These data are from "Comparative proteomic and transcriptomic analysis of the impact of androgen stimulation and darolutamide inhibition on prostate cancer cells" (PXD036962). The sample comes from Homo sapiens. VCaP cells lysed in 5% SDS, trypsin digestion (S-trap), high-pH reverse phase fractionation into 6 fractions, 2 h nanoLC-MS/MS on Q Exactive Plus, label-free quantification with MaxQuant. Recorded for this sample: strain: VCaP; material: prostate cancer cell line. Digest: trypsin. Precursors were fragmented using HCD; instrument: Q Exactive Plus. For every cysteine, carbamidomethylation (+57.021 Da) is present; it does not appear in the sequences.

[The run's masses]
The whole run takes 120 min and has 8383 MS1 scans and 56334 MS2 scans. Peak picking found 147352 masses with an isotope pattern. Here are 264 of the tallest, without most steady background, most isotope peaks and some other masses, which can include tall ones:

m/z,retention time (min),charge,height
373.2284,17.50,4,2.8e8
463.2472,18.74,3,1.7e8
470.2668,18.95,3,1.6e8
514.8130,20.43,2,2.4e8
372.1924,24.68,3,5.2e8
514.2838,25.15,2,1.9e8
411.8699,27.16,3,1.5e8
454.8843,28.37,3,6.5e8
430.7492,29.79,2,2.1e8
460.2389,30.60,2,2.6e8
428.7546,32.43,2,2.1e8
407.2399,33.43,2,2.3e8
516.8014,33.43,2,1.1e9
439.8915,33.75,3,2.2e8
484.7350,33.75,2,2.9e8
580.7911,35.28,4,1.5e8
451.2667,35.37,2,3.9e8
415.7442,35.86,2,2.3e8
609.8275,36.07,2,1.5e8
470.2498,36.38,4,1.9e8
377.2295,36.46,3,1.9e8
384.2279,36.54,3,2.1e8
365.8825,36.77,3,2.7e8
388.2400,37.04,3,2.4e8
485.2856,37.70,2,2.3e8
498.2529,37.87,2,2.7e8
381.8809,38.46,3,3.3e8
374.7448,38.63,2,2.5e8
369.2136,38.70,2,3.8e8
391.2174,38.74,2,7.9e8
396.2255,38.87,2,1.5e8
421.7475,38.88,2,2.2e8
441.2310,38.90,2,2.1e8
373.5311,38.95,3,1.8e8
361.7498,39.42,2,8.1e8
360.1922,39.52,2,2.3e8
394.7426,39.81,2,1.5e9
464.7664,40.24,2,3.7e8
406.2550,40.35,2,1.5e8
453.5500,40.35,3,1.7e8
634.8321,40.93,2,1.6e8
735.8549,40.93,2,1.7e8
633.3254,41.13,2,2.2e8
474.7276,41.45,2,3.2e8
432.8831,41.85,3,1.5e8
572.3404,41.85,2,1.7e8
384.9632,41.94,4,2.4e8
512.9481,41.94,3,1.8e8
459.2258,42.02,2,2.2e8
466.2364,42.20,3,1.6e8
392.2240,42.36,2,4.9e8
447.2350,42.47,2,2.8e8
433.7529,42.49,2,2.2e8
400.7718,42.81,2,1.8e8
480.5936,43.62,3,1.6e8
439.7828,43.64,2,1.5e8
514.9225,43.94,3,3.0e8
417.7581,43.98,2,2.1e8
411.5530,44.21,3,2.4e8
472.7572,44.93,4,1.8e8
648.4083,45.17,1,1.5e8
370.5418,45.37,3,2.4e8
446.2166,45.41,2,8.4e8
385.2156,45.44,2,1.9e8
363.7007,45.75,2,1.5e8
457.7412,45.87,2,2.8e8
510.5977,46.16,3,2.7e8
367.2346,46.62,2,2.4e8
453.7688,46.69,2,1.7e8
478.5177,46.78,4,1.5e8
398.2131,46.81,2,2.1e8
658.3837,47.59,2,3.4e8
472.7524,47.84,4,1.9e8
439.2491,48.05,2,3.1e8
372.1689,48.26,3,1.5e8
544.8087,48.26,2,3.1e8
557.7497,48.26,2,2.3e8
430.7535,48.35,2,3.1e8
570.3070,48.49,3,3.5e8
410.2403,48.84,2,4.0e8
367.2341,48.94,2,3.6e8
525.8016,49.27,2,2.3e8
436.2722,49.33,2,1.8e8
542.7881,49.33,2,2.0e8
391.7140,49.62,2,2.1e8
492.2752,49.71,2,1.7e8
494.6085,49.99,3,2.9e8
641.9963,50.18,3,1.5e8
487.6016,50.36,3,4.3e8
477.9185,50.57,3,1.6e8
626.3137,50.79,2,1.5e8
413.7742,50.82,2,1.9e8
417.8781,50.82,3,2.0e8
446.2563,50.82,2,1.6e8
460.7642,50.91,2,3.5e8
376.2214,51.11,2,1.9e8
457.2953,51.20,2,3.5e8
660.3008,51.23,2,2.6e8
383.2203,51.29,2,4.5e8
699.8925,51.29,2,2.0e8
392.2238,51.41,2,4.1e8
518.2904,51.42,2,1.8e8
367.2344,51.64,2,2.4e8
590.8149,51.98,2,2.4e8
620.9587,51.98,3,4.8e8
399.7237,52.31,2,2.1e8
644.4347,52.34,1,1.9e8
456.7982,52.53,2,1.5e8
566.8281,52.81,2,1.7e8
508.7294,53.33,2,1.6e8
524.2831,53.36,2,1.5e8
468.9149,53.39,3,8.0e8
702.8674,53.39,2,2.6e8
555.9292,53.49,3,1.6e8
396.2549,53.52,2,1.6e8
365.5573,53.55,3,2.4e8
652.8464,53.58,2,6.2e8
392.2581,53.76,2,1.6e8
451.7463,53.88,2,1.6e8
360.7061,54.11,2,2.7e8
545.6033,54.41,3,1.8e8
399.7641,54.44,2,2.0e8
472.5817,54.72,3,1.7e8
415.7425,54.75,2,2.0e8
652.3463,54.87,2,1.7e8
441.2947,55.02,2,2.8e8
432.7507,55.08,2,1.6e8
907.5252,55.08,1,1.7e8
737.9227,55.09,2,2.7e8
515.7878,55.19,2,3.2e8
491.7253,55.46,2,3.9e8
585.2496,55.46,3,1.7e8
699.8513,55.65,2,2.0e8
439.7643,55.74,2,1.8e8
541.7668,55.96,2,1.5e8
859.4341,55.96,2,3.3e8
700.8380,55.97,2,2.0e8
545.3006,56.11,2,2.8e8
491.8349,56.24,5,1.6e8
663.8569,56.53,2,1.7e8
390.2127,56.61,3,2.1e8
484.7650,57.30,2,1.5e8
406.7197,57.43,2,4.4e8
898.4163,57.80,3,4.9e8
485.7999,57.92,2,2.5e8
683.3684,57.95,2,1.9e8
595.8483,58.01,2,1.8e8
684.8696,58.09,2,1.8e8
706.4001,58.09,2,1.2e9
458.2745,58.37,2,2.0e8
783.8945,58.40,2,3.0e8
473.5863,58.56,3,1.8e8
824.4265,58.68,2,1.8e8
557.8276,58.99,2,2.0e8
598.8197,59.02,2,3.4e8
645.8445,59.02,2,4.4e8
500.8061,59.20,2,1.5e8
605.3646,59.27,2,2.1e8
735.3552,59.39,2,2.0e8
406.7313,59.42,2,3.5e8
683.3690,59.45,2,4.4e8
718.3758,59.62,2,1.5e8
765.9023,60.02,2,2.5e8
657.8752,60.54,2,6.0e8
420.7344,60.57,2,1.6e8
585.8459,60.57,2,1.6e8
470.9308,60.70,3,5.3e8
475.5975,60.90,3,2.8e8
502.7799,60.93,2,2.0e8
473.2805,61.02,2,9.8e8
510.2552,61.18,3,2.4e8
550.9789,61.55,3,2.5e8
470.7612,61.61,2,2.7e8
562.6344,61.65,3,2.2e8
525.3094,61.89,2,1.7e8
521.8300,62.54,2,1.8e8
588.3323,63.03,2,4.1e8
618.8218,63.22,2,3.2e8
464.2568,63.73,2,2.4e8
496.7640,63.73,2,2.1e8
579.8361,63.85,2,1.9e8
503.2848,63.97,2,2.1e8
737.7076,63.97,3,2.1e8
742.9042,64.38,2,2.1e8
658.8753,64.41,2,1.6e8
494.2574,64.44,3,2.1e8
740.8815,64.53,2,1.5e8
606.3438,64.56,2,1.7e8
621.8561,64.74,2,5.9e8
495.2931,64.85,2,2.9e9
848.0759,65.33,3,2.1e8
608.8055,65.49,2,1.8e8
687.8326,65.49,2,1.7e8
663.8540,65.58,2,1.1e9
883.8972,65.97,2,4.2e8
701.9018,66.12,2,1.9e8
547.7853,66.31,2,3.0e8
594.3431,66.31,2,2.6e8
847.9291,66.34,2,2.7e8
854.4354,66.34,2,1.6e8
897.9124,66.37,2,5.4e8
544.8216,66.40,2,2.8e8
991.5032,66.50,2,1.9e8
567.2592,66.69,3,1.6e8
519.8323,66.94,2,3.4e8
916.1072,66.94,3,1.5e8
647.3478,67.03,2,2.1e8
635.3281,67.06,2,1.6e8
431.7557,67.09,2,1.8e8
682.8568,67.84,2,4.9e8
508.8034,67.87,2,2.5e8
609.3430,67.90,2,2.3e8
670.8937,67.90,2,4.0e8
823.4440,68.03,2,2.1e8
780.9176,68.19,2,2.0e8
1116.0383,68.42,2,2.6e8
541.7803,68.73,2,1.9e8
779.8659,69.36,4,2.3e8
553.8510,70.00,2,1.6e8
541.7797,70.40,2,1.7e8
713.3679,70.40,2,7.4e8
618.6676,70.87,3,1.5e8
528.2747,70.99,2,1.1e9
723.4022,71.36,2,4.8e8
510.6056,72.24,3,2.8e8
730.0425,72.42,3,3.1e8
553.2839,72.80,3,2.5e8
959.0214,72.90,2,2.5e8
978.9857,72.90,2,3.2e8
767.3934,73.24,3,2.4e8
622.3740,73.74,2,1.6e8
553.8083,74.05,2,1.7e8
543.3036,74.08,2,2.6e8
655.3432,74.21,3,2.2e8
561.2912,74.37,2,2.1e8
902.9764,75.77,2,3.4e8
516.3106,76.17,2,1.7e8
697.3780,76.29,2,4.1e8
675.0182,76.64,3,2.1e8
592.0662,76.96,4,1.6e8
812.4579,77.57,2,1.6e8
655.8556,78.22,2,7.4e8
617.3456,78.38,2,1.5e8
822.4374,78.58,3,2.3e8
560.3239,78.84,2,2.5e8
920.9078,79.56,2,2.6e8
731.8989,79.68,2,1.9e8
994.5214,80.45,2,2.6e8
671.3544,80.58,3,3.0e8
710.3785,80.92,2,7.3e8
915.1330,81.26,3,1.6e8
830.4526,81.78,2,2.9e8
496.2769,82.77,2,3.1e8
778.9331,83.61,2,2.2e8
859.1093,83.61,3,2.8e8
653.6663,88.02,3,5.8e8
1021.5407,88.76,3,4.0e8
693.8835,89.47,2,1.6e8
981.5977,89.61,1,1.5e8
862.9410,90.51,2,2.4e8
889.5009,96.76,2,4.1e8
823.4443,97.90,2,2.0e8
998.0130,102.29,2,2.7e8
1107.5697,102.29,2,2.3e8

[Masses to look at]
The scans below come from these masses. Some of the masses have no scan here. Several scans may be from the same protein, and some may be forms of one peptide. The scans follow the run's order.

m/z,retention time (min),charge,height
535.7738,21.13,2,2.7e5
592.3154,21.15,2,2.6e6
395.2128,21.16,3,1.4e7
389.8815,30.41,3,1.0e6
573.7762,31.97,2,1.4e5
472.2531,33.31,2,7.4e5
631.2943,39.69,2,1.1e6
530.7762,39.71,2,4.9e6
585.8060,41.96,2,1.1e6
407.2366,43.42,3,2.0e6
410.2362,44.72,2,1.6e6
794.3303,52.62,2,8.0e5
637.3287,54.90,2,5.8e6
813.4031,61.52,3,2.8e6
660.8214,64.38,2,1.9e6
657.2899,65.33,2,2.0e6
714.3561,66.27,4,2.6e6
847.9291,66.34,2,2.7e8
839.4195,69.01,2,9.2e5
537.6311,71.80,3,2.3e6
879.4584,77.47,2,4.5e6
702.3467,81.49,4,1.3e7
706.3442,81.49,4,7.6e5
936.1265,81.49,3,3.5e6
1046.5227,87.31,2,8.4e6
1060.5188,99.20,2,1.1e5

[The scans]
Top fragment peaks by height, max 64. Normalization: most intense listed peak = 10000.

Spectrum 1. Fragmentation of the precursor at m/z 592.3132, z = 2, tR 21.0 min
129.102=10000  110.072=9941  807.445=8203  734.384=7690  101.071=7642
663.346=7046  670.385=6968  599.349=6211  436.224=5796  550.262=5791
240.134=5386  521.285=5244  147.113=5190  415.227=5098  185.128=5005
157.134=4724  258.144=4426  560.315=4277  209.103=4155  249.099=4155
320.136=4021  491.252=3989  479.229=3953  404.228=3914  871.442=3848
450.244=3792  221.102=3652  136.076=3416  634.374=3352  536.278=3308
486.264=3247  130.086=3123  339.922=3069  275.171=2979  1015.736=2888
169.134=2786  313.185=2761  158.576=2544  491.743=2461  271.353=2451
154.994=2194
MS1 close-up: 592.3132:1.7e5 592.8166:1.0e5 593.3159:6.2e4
Interpreted peaks:
- imm. Q, 101.07
- imm. H, 110.07
- y_1-H2O, 129.10
- y_1-NH3, 130.09
- y_1, 147.11
- a_2, 157.13
- b_2, 185.13
- internal HA, 209.10
- y_2-NH3, 258.14
- y_2, 275.17
- b_3, 313.19
- y_8-CH4SO^2, 404.23
- y_4-CH4SO, 415.23
- y_8^2, 436.22
- b_4, 450.24
- y_4, 479.23
- y_5-CH4SO, 486.26
- y_9-NH3^2, 491.74
- b_5, 521.29
- y_5, 550.26
- parent-CH4SO^2, 560.32
- y_6-CH4SO, 599.35
- y_6, 663.35
- y_7-CH4SO, 670.39
- y_7, 734.38
- y_8-CH4SO, 807.45
- y_8, 871.44
Leading candidate: LAQHALAGM[+15.9949]QK
Probability: 0.90
From: Brefeldin A-inhibited guanine nucleotide-exchange protein 3 (ARFGEF3, Q5TH69)

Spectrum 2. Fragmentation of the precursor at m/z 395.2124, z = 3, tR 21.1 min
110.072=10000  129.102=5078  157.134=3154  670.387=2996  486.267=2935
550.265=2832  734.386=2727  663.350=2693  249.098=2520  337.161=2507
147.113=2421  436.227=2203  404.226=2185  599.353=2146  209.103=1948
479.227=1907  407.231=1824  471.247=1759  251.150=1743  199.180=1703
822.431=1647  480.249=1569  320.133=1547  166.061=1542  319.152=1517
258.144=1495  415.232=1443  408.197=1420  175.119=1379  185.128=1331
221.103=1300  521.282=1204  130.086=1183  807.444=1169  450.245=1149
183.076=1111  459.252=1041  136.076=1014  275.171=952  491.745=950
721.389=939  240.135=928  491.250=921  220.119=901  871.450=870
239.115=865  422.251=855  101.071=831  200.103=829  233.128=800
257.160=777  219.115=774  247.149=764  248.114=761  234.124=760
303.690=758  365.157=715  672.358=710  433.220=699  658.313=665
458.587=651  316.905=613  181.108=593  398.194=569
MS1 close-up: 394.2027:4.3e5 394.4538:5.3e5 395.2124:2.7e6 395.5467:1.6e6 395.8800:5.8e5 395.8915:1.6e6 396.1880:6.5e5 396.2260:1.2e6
Same neutral mass as scan 1, at another charge and at about the same time. The peaks in common include scan 1's y_1, y_2, y_4, y_5, y_6, y_7, y_8 and y_8^2.
Interpreted peaks:
- imm. Q, 101.07
- imm. H, 110.07
- y_1-H2O, 129.10
- y_1-NH3, 130.09
- y_1, 147.11
- a_2, 157.13
- b_2, 185.13
- y_2-H2O, 257.16
- y_2-NH3, 258.14
- y_2, 275.17
- internal AQH, 337.16
- y_8-CH4SO^2, 404.23
- internal AQHA, 408.20
- y_4-CH4SO, 415.23
- a_4, 422.25
- b_4-NH3, 433.22
- y_8^2, 436.23
- b_4, 450.25
- y_4, 479.23
- y_5-CH4SO, 486.27
- y_9-NH3^2, 491.75
- b_5, 521.28
- y_5, 550.27
- y_6-CH4SO, 599.35
- y_6, 663.35
- y_7-CH4SO, 670.39
- y_7, 734.39
- y_8-CH4SO, 807.44
- y_8, 871.45
Leading candidate: LAQHALAGM[+15.9949]QK
Probability: 0.99
From: Brefeldin A-inhibited guanine nucleotide-exchange protein 3 (ARFGEF3, Q5TH69)

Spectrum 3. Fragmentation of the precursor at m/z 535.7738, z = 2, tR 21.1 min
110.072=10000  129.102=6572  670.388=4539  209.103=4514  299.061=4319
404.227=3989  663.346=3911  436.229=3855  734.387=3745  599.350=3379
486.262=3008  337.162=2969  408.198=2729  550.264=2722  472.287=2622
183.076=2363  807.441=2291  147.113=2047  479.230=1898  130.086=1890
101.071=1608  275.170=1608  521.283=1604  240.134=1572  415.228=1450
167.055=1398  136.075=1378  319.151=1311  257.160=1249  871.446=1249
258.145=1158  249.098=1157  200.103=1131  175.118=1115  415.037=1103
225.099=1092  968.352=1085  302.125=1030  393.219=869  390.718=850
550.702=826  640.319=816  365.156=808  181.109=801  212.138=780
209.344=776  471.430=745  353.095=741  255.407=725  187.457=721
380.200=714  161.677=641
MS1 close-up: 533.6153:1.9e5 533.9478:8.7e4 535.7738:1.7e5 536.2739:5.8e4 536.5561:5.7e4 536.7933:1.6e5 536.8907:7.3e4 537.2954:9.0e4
Relative to scan 1, this peptide measures about 113.08 Da lighter. The two peak together, so the shorter may have broken off the longer in the ion source. The peaks in common include scan 1's y_1, y_2, y_4, y_5, y_6, y_7, y_8 and y_8^2. Shifted by that mass: scan 1's b_3 to 200.10 (b_2 here), b_4 to 337.16 (b_3 here), b_5 to 408.20 (b_4 here).
Interpreted peaks:
- imm. Q, 101.07
- imm. H, 110.07
- y_1-H2O, 129.10
- y_1-NH3, 130.09
- y_1, 147.11
- internal HA-CO, 181.11
- b_2-NH3, 183.08
- b_2, 200.10
- internal HA, 209.10
- y_2-H2O, 257.16
- y_2-NH3, 258.15
- y_2, 275.17
- b_3-H2O, 319.15
- b_3, 337.16
- y_8-CH4SO^2, 404.23
- b_4, 408.20
- y_4-CH4SO, 415.23
- y_8^2, 436.23
- y_4, 479.23
- b_5, 521.28
- y_5, 550.26
- y_6-CH4SO, 599.35
- y_6, 663.35
- y_7-CH4SO, 670.39
- y_7, 734.39
- y_8-CH4SO, 807.44
- y_8, 871.45
Leading candidate: AQHALAGM[+15.9949]QK
Probability: 0.99
From: Brefeldin A-inhibited guanine nucleotide-exchange protein 3 (ARFGEF3, Q5TH69)

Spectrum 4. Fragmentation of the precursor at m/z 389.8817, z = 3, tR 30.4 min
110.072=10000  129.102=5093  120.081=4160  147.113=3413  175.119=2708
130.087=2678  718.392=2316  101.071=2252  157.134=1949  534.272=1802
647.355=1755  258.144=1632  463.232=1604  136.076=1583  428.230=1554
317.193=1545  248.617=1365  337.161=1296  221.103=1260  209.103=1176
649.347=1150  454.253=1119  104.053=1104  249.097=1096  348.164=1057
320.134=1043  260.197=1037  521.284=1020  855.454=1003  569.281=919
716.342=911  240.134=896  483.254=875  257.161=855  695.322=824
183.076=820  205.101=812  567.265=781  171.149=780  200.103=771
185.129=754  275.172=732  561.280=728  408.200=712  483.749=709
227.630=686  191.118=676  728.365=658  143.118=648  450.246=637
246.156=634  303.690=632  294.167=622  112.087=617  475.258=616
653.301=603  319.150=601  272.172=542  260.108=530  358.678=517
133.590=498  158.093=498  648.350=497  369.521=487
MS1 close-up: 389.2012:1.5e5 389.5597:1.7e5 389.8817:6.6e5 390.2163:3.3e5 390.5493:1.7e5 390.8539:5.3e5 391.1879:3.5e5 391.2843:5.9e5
Relative to scan 1, the neutral mass is about 15.99 Da lighter. The peaks in common include scan 1's b_2, b_4, b_5, y_1 and y_2. Moved by the same mass: that scan's y_4 to 463.23, y_5 to 534.27, y_6 to 647.36, y_7 to 718.39, y_8 to 855.45.
Interpreted peaks:
- imm. Q, 101.07
- imm. M, 104.05
- imm. H, 110.07
- y_1-H2O, 129.10
- y_1-NH3, 130.09
- y_1, 147.11
- a_2, 157.13
- b_2, 185.13
- internal AQ, 200.10
- internal HA, 209.10
- y_2-H2O, 257.16
- y_2-NH3, 258.14
- internal MQ, 260.11
- y_2, 275.17
- internal AQH, 337.16
- internal AQHA, 408.20
- y_8^2, 428.23
- b_4, 450.25
- y_4, 463.23
- y_9-NH3^2, 483.75
- b_5, 521.28
- y_5, 534.27
- y_6, 647.36
- y_7, 718.39
- y_8, 855.45
Leading candidate: LAQHALAGMQK
Probability: 0.99
From: Brefeldin A-inhibited guanine nucleotide-exchange protein 3 (ARFGEF3, Q5TH69)

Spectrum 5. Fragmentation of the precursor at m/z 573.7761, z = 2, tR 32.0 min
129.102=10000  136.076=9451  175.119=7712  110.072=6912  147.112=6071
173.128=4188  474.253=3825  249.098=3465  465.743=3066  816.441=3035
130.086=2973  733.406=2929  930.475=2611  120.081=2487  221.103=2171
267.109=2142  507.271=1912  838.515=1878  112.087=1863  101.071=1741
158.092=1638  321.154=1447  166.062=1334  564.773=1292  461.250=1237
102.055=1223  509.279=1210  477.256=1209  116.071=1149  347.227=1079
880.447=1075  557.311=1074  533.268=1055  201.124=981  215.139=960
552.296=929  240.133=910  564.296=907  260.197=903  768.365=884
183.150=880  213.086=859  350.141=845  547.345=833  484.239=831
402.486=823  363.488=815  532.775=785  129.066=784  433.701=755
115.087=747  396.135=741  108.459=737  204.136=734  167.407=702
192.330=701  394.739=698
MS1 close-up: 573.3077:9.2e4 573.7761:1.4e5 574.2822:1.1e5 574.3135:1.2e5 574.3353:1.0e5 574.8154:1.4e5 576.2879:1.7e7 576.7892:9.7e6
Interpreted peaks:
- a_1, 102.06
- imm. H, 110.07
- y_1-H2O, 129.10
- y_1-NH3, 130.09
- y_1, 147.11
- b_2-H2O, 249.10
- y_2, 260.20
- b_2, 267.11
- y_3, 347.23
- b_3-H2O, 396.14
- y_5, 547.35
- parent-H2O^2, 564.77
- y_7, 733.41
- y_8-CH4SO, 816.44
- y_8, 880.45
Leading candidate: EHM[+15.9949]GESLSLK
Probability: 0.99
From: Brefeldin A-inhibited guanine nucleotide-exchange protein 3 (ARFGEF3, Q5TH69)

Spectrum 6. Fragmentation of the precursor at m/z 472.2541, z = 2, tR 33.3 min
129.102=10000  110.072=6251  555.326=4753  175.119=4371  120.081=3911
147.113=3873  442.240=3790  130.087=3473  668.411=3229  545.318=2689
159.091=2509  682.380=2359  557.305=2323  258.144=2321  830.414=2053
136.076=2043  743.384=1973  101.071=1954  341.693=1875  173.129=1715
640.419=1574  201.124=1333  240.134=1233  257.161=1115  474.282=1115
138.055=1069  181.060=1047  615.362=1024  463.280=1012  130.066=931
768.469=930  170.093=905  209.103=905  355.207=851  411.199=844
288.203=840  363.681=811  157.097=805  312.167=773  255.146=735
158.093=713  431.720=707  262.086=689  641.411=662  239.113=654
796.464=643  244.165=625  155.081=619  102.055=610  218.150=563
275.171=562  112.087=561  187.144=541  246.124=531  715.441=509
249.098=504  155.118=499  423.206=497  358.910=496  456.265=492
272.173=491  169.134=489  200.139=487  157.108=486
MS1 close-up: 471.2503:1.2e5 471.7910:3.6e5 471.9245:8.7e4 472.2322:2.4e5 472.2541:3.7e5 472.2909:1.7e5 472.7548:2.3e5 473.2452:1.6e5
Interpreted peaks:
- imm. H, 110.07
- y_1-H2O, 129.10
- y_1-NH3, 130.09
- y_1, 147.11
- imm. W, 159.09
- a_2, 173.13
- y_2-H2O, 200.14
- b_2, 201.12
- y_2, 218.15
- y_3, 355.21
- b_6^2, 363.68
- internal TTHA, 411.20
- y_5, 557.31
- y_6, 743.38
- y_7, 830.41
Leading candidate: LSWTTHAK
Probability: 0.99
From: Mitofusin-1 (MFN1, Q8IWA4)

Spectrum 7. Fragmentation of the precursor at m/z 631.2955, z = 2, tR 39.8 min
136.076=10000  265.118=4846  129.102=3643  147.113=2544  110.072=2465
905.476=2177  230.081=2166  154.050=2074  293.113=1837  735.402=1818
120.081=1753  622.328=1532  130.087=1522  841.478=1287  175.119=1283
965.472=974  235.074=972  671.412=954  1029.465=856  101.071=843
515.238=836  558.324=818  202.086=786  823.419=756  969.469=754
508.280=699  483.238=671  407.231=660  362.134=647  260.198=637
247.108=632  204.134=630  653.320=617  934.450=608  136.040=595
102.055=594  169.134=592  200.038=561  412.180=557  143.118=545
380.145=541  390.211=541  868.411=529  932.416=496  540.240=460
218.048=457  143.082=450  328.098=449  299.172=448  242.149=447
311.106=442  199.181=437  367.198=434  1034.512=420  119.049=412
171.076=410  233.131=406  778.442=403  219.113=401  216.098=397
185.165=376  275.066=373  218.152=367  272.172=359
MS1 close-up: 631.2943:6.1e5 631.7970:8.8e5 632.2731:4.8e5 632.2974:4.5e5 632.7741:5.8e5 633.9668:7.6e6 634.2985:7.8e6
Interpreted peaks:
- imm. E, 102.06
- y_1-H2O, 129.10
- y_1-NH3, 130.09
- imm. Y, 136.08
- y_1, 147.11
- internal NT, 216.10
- internal SM[+15.9949], 235.07
- y_2, 260.20
- a_2, 265.12
- b_2, 293.11
- b_3-H2O, 362.13
- b_3, 380.15
- y_3-NH3, 390.21
- y_3, 407.23
- y_4, 508.28
- y_5-CH4SO, 558.32
- y_5, 622.33
- y_6-CH4SO, 671.41
- y_6, 735.40
- y_8-CH4SO, 905.48
- y_8, 969.47
- y_9-CH4SO, 1034.51
Leading candidate: YESM[+15.9949]INTM[+15.9949]LK
Probability: 0.99
From: Brefeldin A-inhibited guanine nucleotide-exchange protein 3 (ARFGEF3, Q5TH69)

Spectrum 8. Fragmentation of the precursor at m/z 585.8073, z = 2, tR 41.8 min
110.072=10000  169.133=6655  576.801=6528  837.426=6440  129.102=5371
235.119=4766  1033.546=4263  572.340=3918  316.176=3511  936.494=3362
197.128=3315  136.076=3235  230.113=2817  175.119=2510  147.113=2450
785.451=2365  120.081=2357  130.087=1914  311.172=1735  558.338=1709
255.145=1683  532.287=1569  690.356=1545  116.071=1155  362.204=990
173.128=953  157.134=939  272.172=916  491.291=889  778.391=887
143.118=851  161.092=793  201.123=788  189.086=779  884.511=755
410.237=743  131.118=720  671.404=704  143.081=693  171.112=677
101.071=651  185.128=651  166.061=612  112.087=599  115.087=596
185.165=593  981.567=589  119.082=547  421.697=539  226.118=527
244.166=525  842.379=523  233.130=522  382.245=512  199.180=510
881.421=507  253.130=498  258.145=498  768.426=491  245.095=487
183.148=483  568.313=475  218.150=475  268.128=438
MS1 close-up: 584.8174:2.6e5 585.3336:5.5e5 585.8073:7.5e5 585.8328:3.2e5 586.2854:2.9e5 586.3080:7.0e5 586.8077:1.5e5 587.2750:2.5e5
Interpreted peaks:
- imm. H, 110.07
- imm. R-NH3, 112.09
- imm. F, 120.08
- imm. Y, 136.08
- internal PV-CO, 169.13
- y_1, 175.12
- internal PV, 197.13
- b_2, 235.12
- y_2-NH3, 255.15
- y_2, 272.17
- b_3-H2O, 316.18
- y_4, 532.29
- parent-H2O^2, 576.80
- y_6, 690.36
- y_7, 837.43
- y_8, 936.49
- y_9, 1033.55
Leading candidate: HPVFGTPYPR
Probability: 0.99
From: Arginine-glutamic acid dipeptide repeats protein (RERE, Q9P2R6)
Probably mixed in: STPVNVPISQK [z=2] - y_1 147.11, b_2 189.09, y_3 362.20, y_5 572.34, y_6 671.40, y_7 785.45, y_9 981.57

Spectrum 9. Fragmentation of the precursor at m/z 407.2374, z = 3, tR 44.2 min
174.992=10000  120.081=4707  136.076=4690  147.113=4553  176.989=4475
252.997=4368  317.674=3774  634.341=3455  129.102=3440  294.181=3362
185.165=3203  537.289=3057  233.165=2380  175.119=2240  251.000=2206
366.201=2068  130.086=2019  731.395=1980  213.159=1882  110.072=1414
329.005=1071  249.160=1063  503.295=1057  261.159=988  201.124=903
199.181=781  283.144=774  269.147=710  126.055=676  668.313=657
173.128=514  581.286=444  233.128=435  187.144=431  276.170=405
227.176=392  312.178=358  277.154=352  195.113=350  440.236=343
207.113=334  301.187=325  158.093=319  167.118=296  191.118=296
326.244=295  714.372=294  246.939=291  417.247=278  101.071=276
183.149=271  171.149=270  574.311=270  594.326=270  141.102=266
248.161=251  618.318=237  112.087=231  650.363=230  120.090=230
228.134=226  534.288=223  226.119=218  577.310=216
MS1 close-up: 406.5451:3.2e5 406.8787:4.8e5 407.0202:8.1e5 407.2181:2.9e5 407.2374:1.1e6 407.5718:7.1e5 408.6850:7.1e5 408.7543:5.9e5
Interpreted peaks:
- imm. Q, 101.07
- imm. H, 110.07
- imm. R-NH3, 112.09
- imm. Y, 136.08
- y_1-NH3, 158.09
- y_1, 175.12
- a_2, 185.17
- b_2, 213.16
- y_4^2, 269.15
- y_2, 312.18
- y_5^2, 317.67
- b_3, 326.24
- y_6^2, 366.20
- y_3, 440.24
- y_4, 537.29
- y_5, 634.34
- y_6-NH3, 714.37
- y_6, 731.40
Leading candidate: VLLYPPPQHR
Probability: 0.99
From: Brefeldin A-inhibited guanine nucleotide-exchange protein 3 (ARFGEF3, Q5TH69)

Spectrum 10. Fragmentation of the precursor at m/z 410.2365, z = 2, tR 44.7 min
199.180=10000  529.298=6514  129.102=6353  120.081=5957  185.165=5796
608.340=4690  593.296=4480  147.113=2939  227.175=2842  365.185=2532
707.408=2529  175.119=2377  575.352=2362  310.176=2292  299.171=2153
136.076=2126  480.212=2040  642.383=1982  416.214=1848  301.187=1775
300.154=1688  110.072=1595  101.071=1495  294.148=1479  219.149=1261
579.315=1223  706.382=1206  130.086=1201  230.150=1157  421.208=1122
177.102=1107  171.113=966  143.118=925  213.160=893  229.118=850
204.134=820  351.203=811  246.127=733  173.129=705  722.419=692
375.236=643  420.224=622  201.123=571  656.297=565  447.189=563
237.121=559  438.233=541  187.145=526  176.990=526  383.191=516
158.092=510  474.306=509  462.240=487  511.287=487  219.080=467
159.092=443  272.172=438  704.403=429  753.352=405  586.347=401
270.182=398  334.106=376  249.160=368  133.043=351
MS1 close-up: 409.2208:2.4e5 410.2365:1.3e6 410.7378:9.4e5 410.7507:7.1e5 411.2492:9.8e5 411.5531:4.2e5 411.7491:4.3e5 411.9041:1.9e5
Interpreted peaks:
- y_1-H2O, 129.10
- y_1-NH3, 130.09
- y_1, 147.11
- a_2, 199.18
- b_2, 227.18
- y_2-CH4SO, 230.15
- y_2, 294.15
- internal LDA, 300.15
- y_3-CH4SO, 301.19
- internal DAM[+15.9949], 334.11
- y_3, 365.19
- y_4-CH4SO, 416.21
- internal LDAM[+15.9949], 447.19
- y_4, 480.21
- y_5-CH4SO, 529.30
- y_5, 593.30
- y_6-CH4SO, 642.38
- y_6, 706.38
Leading candidate: LLLDAM[+15.9949]K
Probability: 0.99
From: Mitochondrial inner membrane protease ATP23 homolog (ATP23, Q9Y6H3)

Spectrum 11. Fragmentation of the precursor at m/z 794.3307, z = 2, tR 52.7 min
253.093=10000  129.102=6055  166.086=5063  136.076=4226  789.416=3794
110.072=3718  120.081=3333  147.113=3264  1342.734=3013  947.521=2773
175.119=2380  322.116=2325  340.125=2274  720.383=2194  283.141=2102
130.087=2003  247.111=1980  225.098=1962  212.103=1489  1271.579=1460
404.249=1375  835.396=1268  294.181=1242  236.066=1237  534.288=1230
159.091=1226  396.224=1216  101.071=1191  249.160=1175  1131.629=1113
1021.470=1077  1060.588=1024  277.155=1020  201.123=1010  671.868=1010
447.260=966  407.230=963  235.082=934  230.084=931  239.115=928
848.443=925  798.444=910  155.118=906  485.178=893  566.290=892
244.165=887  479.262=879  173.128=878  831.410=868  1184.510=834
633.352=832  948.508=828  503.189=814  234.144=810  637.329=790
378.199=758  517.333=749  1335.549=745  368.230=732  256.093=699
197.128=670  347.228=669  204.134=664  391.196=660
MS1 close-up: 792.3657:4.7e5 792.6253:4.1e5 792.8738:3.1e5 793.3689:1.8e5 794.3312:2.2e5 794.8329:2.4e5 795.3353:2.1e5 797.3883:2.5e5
Interpreted peaks:
- imm. H, 110.07
- imm. F, 120.08
- y_1-H2O, 129.10
- y_1-NH3, 130.09
- imm. Y, 136.08
- y_1, 147.11
- imm. W, 159.09
- a_2, 225.10
- b_2-H2O, 235.08
- b_2, 253.09
- y_2-NH3, 277.16
- y_2, 294.18
- b_3-H2O, 322.12
- b_3, 340.13
- y_3-NH3, 391.20
- y_4, 479.26
- b_4-H2O, 485.18
- b_4, 503.19
- y_5, 566.29
- y_6, 637.33
- y_8-CH4SO, 835.40
- y_9-CH4SO, 1021.47
Leading candidate: DHSYWDM[+15.9949]ASANFK
Probability: 0.99
From: Brefeldin A-inhibited guanine nucleotide-exchange protein 3 (ARFGEF3, Q5TH69)

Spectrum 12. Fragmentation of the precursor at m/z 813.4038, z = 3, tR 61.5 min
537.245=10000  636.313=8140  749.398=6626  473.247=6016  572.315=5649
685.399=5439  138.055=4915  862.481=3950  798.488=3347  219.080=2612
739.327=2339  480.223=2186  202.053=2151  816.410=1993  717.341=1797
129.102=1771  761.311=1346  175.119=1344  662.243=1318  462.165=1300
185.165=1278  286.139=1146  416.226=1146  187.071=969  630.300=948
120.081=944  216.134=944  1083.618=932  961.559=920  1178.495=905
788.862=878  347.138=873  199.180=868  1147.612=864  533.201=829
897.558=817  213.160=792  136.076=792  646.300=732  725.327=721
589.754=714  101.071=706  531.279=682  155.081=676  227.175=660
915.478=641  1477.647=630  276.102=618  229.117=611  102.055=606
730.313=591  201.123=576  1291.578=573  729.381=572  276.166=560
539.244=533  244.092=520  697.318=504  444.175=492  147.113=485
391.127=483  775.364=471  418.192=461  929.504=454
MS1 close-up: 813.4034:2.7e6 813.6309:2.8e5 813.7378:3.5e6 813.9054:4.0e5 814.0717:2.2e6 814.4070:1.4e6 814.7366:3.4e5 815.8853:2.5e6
Interpreted peaks:
- imm. Q, 101.07
- imm. E, 102.06
- b_2-CH4SO, 155.08
- y_1, 175.12
- internal VI-CO, 185.17
- internal DA, 187.07
- internal IL-CO, 199.18
- internal EV-CO, 201.12
- internal VI, 213.16
- internal SK, 216.13
- b_2, 219.08
- internal IL, 227.18
- internal EV, 229.12
- internal QD, 244.09
- internal M[+15.9949]Q, 276.10
- y_2, 276.17
- internal DIG, 286.14
- b_3, 347.14
- internal M[+15.9949]QD, 391.13
- y_4-CH4SO, 416.23
- internal SKSD, 418.19
- internal QDAE, 444.18
- b_4, 462.17
- y_5-CH4SO, 473.25
- y_4, 480.22
- b_5, 533.20
- y_5, 537.25
- y_6-CH4SO, 572.32
- b_11^2, 589.75
- y_6, 636.31
- b_12^2, 646.30
- b_6, 662.24
- y_7-CH4SO, 685.40
- b_7-CH4SO, 697.32
- b_14^2, 739.33
- y_7, 749.40
- b_7, 761.31
- b_15^2, 788.86
- y_8-CH4SO, 798.49
- y_8, 862.48
- y_9, 961.56
- y_11-CH4SO, 1083.62
- y_11, 1147.61
- b_11, 1178.50
- b_12, 1291.58
- b_14, 1477.65
Leading candidate: AM[+15.9949]QDAEVSKSDIGEVILVGGM[+15.9949]TR
Probability: 0.99
From: Stress-70 protein, mitochondrial (HSPA9, P38646)

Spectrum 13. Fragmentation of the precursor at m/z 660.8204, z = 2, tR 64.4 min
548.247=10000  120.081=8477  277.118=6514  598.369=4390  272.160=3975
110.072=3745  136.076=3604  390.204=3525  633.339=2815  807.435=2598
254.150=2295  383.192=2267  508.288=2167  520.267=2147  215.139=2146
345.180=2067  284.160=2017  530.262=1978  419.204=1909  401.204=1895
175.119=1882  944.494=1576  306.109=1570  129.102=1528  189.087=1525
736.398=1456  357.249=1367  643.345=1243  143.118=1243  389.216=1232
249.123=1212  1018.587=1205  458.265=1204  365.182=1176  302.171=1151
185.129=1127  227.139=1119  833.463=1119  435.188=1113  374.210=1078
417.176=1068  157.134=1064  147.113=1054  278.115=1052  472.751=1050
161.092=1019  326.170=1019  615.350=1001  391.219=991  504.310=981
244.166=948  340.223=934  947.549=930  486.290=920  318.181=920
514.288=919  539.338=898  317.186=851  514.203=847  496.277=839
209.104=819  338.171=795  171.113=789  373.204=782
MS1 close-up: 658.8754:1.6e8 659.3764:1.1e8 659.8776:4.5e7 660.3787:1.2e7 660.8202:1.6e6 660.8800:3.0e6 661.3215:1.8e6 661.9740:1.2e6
Interpreted peaks:
- imm. H, 110.07
- imm. Y, 136.08
- y_1, 175.12
- a_2, 278.12
- b_2, 306.11
- y_8^2, 472.75
- y_4, 508.29
- b_4, 514.20
- y_6, 736.40
- y_7, 807.44
- y_8, 944.49
Leading candidate: [+27.9949]-NYAHALDGLYR
Probability: 0.65
From: Mitochondrial dicarboxylate carrier (SLC25A10, Q9UBX3), if the peptide is right

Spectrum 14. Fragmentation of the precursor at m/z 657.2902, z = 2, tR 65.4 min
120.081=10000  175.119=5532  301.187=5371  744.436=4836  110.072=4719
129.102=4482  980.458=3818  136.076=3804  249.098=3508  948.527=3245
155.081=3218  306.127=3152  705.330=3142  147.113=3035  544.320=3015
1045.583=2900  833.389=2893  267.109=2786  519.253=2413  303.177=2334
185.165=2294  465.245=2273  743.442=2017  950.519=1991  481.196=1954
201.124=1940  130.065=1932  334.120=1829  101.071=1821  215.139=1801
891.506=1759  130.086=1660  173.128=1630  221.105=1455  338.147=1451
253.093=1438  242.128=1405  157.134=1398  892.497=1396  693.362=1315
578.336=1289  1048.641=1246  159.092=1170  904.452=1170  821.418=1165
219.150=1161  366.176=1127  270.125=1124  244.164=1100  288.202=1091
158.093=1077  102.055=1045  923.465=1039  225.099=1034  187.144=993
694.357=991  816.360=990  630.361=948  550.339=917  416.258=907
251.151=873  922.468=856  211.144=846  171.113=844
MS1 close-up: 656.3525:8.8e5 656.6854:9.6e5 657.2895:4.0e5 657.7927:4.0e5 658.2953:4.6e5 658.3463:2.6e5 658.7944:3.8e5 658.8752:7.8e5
Interpreted peaks:
- imm. Q, 101.07
- imm. E, 102.06
- imm. F, 120.08
- y_1-NH3, 158.09
- imm. W, 159.09
- y_1, 175.12
- b_2-CH4SO, 270.13
- y_2, 303.18
- a_2, 306.13
- b_2, 334.12
- y_4, 519.25
- y_5, 705.33
- y_6-NH3, 816.36
- y_6, 833.39
- y_7, 980.46
Leading candidate: M[+15.9949]WFQWSEQR
Probability: 0.99
From: Surfeit locus protein 4 (SURF4, O15260)

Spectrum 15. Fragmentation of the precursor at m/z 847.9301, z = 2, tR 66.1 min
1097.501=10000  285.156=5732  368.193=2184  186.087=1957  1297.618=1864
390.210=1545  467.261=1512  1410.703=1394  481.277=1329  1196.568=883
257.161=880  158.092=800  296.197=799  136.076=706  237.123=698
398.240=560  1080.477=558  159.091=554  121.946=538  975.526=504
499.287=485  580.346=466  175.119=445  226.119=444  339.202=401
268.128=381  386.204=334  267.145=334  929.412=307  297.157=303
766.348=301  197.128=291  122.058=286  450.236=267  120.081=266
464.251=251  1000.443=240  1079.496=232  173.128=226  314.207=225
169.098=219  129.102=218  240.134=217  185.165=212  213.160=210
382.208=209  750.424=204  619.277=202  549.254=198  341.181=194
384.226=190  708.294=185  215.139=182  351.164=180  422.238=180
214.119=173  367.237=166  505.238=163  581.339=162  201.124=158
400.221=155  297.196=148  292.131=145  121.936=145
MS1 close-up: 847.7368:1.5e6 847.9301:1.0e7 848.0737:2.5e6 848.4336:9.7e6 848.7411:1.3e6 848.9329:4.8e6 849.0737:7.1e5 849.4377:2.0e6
Interpreted peaks:
- imm. F, 120.08
- imm. Y, 136.08
- a_2, 158.09
- internal PA, 169.10
- internal TV-CO, 173.13
- y_1, 175.12
- internal VI-CO, 185.17
- b_2, 186.09
- internal VP, 197.13
- internal TV, 201.12
- internal VI, 213.16
- internal IT, 215.14
- a_3, 257.16
- b_3-H2O, 267.15
- b_3-NH3, 268.13
- b_3, 285.16
- internal VIT-H2O, 296.20
- internal VIT, 314.21
- y_3, 390.21
- b_4, 398.24
- b_5-H2O, 481.28
- b_5, 499.29
- y_4, 505.24
- y_9^2, 549.25
- b_6-H2O, 580.35
- y_5, 619.28
- internal PAYFND, 708.29
- y_6, 766.35
- y_7, 929.41
- y_8, 1000.44
- y_9-H2O, 1079.50
- y_9-NH3, 1080.48
- y_9, 1097.50
- y_10, 1196.57
- y_11, 1297.62
- y_12, 1410.70
Leading candidate: NAVITVPAYFNDSQR
Probability: 0.99
From: Stress-70 protein, mitochondrial (HSPA9, P38646) (or a close relative)

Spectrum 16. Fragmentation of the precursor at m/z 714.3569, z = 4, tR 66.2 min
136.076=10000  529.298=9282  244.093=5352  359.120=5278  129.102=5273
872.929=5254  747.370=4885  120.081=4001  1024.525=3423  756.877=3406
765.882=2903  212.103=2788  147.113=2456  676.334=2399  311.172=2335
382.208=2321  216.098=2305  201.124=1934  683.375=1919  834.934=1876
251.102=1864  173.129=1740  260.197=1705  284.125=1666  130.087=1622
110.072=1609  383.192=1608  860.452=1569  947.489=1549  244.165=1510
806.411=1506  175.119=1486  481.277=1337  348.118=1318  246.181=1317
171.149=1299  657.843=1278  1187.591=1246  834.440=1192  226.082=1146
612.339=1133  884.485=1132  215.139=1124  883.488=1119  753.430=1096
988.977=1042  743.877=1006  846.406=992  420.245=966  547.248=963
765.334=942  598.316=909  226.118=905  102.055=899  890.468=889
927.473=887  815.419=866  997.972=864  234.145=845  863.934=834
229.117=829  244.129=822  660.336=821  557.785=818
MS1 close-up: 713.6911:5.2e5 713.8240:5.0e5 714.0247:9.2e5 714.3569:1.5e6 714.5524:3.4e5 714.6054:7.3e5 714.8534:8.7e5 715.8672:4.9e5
Interpreted peaks:
- imm. E, 102.06
- imm. H, 110.07
- imm. F, 120.08
- y_1-H2O, 129.10
- y_1-NH3, 130.09
- imm. Y, 136.08
- y_1, 147.11
- internal VT-CO, 173.13
- internal VT, 201.12
- internal SQ, 216.10
- internal EV, 229.12
- y_2, 246.18
- internal YS, 251.10
- internal PGE, 284.13
- internal PGEV, 383.19
- y_5, 529.30
- b_10^2, 557.79
- b_11-H2O^2, 598.32
- y_6-CH4SO, 612.34
- b_12^2, 657.84
- y_6, 676.33
- y_7-CH4SO, 683.38
- y_7, 747.37
- b_14-H2O^2, 756.88
- b_14^2, 765.88
- b_15-H2O^2, 806.41
- b_15^2, 815.42
- y_8, 860.45
- b_16^2, 872.93
- y_9-CH4SO, 883.49
- y_9-CH4SO isotope, 884.49
- b_8, 890.47
- y_9, 947.49
- b_18-H2O^2, 988.98
- b_18^2, 997.97
Leading candidate: KASQSQLFHSVTDTVDYSLAM[+15.9949]PGEVK
Probability: 0.99
From: Brefeldin A-inhibited guanine nucleotide-exchange protein 3 (ARFGEF3, Q5TH69)

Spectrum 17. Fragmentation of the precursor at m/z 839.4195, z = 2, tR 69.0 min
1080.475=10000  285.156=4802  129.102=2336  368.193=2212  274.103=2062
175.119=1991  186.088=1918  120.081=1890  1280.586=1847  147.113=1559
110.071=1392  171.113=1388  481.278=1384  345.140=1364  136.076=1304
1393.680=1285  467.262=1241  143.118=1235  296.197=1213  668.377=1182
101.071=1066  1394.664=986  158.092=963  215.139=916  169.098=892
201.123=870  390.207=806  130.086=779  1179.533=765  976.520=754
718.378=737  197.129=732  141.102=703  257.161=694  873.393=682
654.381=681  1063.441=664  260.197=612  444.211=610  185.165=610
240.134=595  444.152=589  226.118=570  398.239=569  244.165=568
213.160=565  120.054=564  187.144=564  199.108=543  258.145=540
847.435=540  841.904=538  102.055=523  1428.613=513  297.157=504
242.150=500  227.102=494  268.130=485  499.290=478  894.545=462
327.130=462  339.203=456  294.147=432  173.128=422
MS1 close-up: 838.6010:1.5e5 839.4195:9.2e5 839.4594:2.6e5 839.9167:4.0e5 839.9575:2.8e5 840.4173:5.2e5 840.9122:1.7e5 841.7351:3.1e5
Against scan 15, the neutral mass is about 17.02 Da lighter. The peaks in common include that scan's b_2, b_3, b_4, b_5, y_1 and y_3. Shifted by that mass: scan 15's y_9 to 1080.48, y_10 to 1179.53, y_11 to 1280.59, y_12 to 1393.68.
Interpreted peaks:
- imm. Q, 101.07
- imm. F, 120.08
- imm. Y, 136.08
- internal PA-CO, 141.10
- internal AV-CO, 143.12
- a_2, 158.09
- internal PA, 169.10
- internal AV, 171.11
- internal TV-CO, 173.13
- y_1, 175.12
- internal VI-CO, 185.17
- b_2, 186.09
- internal IT-CO, 187.14
- internal VP, 197.13
- internal TV, 201.12
- internal VI, 213.16
- internal IT, 215.14
- a_3, 257.16
- b_3-NH3, 268.13
- b_3, 285.16
- y_3, 390.21
- b_4, 398.24
- b_5-H2O, 481.28
- b_5, 499.29
- y_9-NH3, 1063.44
- y_9, 1080.48
- y_10, 1179.53
- y_11, 1280.59
- y_12, 1393.68
Leading candidate: NAVITVPAYFN[-17.0265]DSQR
Probability: 0.65
From: Stress-70 protein, mitochondrial (HSPA9, P38646) (or a close relative), if the peptide is right

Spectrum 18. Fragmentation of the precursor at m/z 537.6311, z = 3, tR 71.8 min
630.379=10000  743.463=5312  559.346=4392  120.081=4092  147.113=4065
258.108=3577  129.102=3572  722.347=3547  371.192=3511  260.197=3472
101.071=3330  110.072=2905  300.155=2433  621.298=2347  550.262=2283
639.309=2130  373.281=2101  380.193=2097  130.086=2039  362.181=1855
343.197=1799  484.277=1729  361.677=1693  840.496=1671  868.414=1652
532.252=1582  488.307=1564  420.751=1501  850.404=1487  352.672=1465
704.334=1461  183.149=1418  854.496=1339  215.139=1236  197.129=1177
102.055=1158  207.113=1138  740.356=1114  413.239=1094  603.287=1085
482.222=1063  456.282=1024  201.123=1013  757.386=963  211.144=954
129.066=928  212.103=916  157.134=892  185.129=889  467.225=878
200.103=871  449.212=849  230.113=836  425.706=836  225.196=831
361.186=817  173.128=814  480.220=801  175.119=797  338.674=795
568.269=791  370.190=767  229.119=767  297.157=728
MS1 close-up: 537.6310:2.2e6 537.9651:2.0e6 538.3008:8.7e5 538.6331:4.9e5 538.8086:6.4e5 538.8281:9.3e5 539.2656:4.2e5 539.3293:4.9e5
Interpreted peaks:
- imm. Q, 101.07
- a_1, 102.06
- imm. H, 110.07
- y_1-H2O, 129.10
- y_1-NH3, 130.09
- y_1, 147.11
- internal LA-CO, 157.13
- internal LA, 185.13
- internal DL-CO, 201.12
- internal TQ-H2O, 212.10
- a_2, 215.14
- internal DL, 229.12
- internal TQ, 230.11
- internal AAD, 258.11
- y_2, 260.20
- internal ADL, 300.16
- internal TQL, 343.20
- b_7-H2O^2, 361.68
- b_3-H2O, 362.18
- internal LAAD, 371.19
- y_3, 373.28
- b_3, 380.19
- internal ADLL, 413.24
- b_8-H2O^2, 425.71
- b_4-H2O, 449.21
- b_4, 467.23
- y_4, 488.31
- b_5-H2O, 550.26
- y_5, 559.35
- b_5, 568.27
- b_6-H2O, 621.30
- y_6, 630.38
- b_6, 639.31
- b_7-H2O, 722.35
- b_7, 740.36
- y_7, 743.46
- b_8-H2O, 850.40
- y_8-NH3, 854.50
- b_8, 868.41
Leading candidate: ELHSTATQLAADLLK
Probability: 0.99
From: Alpha-catulin (CTNNAL1, Q9UBT7)

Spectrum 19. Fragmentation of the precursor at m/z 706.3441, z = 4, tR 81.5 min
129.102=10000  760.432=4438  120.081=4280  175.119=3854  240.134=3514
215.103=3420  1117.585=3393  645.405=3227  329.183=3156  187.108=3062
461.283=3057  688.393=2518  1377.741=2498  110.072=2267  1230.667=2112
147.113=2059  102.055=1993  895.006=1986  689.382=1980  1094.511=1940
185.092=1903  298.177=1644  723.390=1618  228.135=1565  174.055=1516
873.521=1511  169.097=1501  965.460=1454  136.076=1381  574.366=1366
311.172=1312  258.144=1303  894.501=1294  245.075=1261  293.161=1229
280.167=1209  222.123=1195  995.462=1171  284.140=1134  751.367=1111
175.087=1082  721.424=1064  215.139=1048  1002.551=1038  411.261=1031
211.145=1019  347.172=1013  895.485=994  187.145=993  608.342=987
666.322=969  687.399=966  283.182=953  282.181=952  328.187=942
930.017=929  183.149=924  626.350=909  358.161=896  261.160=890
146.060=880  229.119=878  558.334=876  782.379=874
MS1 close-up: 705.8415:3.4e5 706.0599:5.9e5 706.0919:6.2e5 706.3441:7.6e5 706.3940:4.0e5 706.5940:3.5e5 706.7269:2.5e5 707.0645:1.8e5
Interpreted peaks:
- imm. E, 102.06
- imm. H, 110.07
- y_1-H2O, 129.10
- y_1, 147.11
- a_2, 187.11
- b_2, 215.10
- b_6, 666.32
- b_23^3, 782.38
- b_9, 965.46
- b_10, 1094.51
Leading candidate: VDTVNHLADELINSGHSDAATIAEW[+15.9949]K
Probability: 0.30
From: Spectrin beta chain, non-erythrocytic 1 (SPTBN1, Q01082), if the peptide is right

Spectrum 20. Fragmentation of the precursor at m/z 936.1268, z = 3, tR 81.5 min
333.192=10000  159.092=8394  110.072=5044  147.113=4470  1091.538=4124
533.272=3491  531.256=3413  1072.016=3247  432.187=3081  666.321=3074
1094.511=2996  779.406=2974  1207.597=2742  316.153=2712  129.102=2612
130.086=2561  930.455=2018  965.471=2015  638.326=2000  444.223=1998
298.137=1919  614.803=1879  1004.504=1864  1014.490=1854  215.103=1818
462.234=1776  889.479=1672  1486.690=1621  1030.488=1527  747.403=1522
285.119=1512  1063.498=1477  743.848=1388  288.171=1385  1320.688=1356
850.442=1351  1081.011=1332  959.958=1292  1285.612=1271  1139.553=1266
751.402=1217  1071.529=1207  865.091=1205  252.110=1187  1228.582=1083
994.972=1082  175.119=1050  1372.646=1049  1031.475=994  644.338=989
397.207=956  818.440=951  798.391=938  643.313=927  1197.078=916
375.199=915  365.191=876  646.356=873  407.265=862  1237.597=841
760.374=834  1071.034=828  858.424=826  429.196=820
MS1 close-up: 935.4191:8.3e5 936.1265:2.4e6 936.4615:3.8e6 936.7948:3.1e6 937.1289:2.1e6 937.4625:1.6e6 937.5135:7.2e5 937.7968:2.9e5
Interpreted peaks:
- imm. H, 110.07
- y_1-H2O, 129.10
- y_1-NH3, 130.09
- y_1, 147.11
- imm. W, 159.09
- b_2, 215.10
- internal NH, 252.11
- b_3-H2O, 298.14
- b_3, 316.15
- y_2, 333.19
- internal NHL, 365.19
- b_4-H2O, 397.21
- internal LADE, 429.20
- y_3-H2O, 444.22
- y_3, 462.23
- y_4, 533.27
- y_11^2, 614.80
- a_6, 638.33
- y_12^2, 643.31
- y_5, 646.36
- b_6, 666.32
- y_14^2, 743.85
- y_6, 747.40
- b_7, 779.41
- y_7, 818.44
- b_8, 850.44
- b_16^2, 858.42
- y_8, 889.48
- parent-NH3^3, 930.46
- b_9, 965.47
- b_19^2, 994.97
- y_9, 1004.50
- y_19^2, 1014.49
- b_20^2, 1030.49
- y_20^2, 1071.03
- y_20^2 isotope, 1071.53
- b_21-H2O^2, 1072.02
- b_21^2, 1081.01
- y_10, 1091.54
- b_10, 1094.51
- y_21^2, 1139.55
- b_11, 1207.60
- b_24^2, 1237.60
- y_12, 1285.61
- b_12, 1320.69
- y_13, 1372.65
- y_14, 1486.69
Leading candidate: VDTVNHLADELINSGHSDAATIAEWK
Probability: 0.99
From: Spectrin beta chain, non-erythrocytic 1 (SPTBN1, Q01082)

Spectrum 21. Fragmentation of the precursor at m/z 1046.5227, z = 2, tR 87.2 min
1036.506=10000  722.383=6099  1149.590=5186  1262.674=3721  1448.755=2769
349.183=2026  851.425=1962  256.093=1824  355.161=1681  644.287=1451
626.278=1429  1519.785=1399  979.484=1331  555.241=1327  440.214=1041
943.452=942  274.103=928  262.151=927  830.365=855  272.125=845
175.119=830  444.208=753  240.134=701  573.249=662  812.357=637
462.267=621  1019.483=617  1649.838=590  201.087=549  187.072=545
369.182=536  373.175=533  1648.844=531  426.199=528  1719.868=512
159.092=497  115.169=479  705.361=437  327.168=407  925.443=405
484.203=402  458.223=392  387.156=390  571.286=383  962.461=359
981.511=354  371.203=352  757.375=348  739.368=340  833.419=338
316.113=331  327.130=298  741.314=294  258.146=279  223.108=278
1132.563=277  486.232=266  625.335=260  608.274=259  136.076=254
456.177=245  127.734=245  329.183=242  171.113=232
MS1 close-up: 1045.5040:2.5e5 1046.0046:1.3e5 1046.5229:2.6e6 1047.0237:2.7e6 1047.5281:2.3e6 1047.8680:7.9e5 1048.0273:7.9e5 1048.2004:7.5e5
Interpreted peaks:
- imm. Y, 136.08
- imm. W, 159.09
- internal VA, 171.11
- y_1, 175.12
- b_2, 187.07
- internal AE, 201.09
- internal ASV-H2O, 240.13
- b_3-H2O, 256.09
- internal ASV, 258.15
- y_2, 262.15
- internal AEA, 272.13
- b_3, 274.10
- internal ASVA, 329.18
- y_3, 349.18
- b_4-H2O, 355.16
- b_4, 373.18
- b_5-H2O, 426.20
- b_5, 444.21
- y_4, 462.27
- b_6-H2O, 555.24
- b_6, 573.25
- y_5, 625.34
- b_7-H2O, 626.28
- b_7, 644.29
- y_6-NH3, 705.36
- y_6, 722.38
- b_8-H2O, 812.36
- b_8, 830.37
- y_7-H2O, 833.42
- y_7, 851.43
- b_9-H2O, 925.44
- b_9, 943.45
- y_8-NH3, 962.46
- y_8, 979.48
- y_9-NH3, 1019.48
- y_9, 1036.51
- y_10-NH3, 1132.56
- y_10, 1149.59
- y_11, 1262.67
- y_12, 1448.76
- y_13, 1519.79
- y_14, 1648.84
- y_14 isotope, 1649.84
- y_15, 1719.87
Leading candidate: DASVAEAWLLGQEPYLSSR
Probability: 0.99
From: Spectrin beta chain, non-erythrocytic 1 (SPTBN1, Q01082)

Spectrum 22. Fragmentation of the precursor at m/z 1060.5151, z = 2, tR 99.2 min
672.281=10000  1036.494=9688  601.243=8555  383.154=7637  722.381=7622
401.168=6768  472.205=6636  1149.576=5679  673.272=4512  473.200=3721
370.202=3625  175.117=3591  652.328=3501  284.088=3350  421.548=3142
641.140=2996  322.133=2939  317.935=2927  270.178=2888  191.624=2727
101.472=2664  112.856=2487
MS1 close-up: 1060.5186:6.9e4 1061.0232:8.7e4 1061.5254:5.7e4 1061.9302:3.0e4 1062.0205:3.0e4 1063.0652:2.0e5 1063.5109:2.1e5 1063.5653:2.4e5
Interpreted peaks:
- y_1, 175.12
- b_3-H2O, 284.09
- b_4-H2O, 383.15
- b_4, 401.17
- b_5, 472.21
- b_6, 601.24
- b_7, 672.28
- y_6, 722.38
- y_9, 1036.49
- y_10, 1149.58
Leading candidate: [+27.9949]-DASVAEAWLLGQEPYLSSR
Probability: 0.40
From: Spectrin beta chain, non-erythrocytic 1 (SPTBN1, Q01082), if the peptide is right

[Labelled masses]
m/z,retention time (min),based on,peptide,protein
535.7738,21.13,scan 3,AQHALAGM[+15.9949]QK,ARFGEF3
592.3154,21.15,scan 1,LAQHALAGM[+15.9949]QK,ARFGEF3
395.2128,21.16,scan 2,LAQHALAGM[+15.9949]QK,ARFGEF3
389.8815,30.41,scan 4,LAQHALAGMQK,ARFGEF3
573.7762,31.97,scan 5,EHM[+15.9949]GESLSLK,ARFGEF3
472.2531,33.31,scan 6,LSWTTHAK,MFN1
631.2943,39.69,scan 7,YESM[+15.9949]INTM[+15.9949]LK,ARFGEF3
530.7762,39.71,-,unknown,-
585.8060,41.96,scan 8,HPVFGTPYPR,RERE
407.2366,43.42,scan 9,VLLYPPPQHR,ARFGEF3
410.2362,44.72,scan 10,LLLDAM[+15.9949]K,ATP23
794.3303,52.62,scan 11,DHSYWDM[+15.9949]ASANFK,ARFGEF3
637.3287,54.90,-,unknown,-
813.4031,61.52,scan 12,AM[+15.9949]QDAEVSKSDIGEVILVGGM[+15.9949]TR,HSPA9
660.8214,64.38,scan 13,[+27.9949]-NYAHALDGLYR (uncertain),"SLC25A10, if the peptide is right"
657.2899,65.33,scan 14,M[+15.9949]WFQWSEQR,SURF4
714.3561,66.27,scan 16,KASQSQLFHSVTDTVDYSLAM[+15.9949]PGEVK,ARFGEF3
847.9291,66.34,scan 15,NAVITVPAYFNDSQR,HSPA9 (or a close relative)
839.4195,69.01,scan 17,NAVITVPAYFN[-17.0265]DSQR (uncertain),"HSPA9 (or a close relative), if the peptide is right"
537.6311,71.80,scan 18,ELHSTATQLAADLLK,CTNNAL1
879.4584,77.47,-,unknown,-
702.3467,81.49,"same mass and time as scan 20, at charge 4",VDTVNHLADELINSGHSDAATIAEWK,SPTBN1
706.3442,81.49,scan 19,VDTVNHLADELINSGHSDAATIAEW[+15.9949]K (only a guess),"SPTBN1, if the peptide is right"
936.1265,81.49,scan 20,VDTVNHLADELINSGHSDAATIAEWK,SPTBN1
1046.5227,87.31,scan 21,DASVAEAWLLGQEPYLSSR,SPTBN1
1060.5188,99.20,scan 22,[+27.9949]-DASVAEAWLLGQEPYLSSR (only a guess),"SPTBN1, if the peptide is right"

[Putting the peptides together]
- Scans 1, 2, 3, 4, 5, 7, 9, 11 and 16: 7 peptides of Brefeldin A-inhibited guanine nucleotide-exchange protein 3 (ARFGEF3, Q5TH69). These scans cover residues 64-74, 350-359, 1146-1171, 1518-1530, 1554-1563 and 1971-1980 of its 2177 residues.
- Scans 12 and 15: 2 peptides of Stress-70 protein, mitochondrial (HSPA9, P38646). These scans cover residues 188-202 and 369-391 of its 679 residues. 1 of the peptides could also come from a close relative. Scan 17 may belong here too.
- Scans 20 and 21: 2 peptides of Spectrin beta chain, non-erythrocytic 1 (SPTBN1, Q01082). These scans cover residues 1755-1780 and 2025-2043 of its 2364 residues. Scans 19 and 22 may belong here too.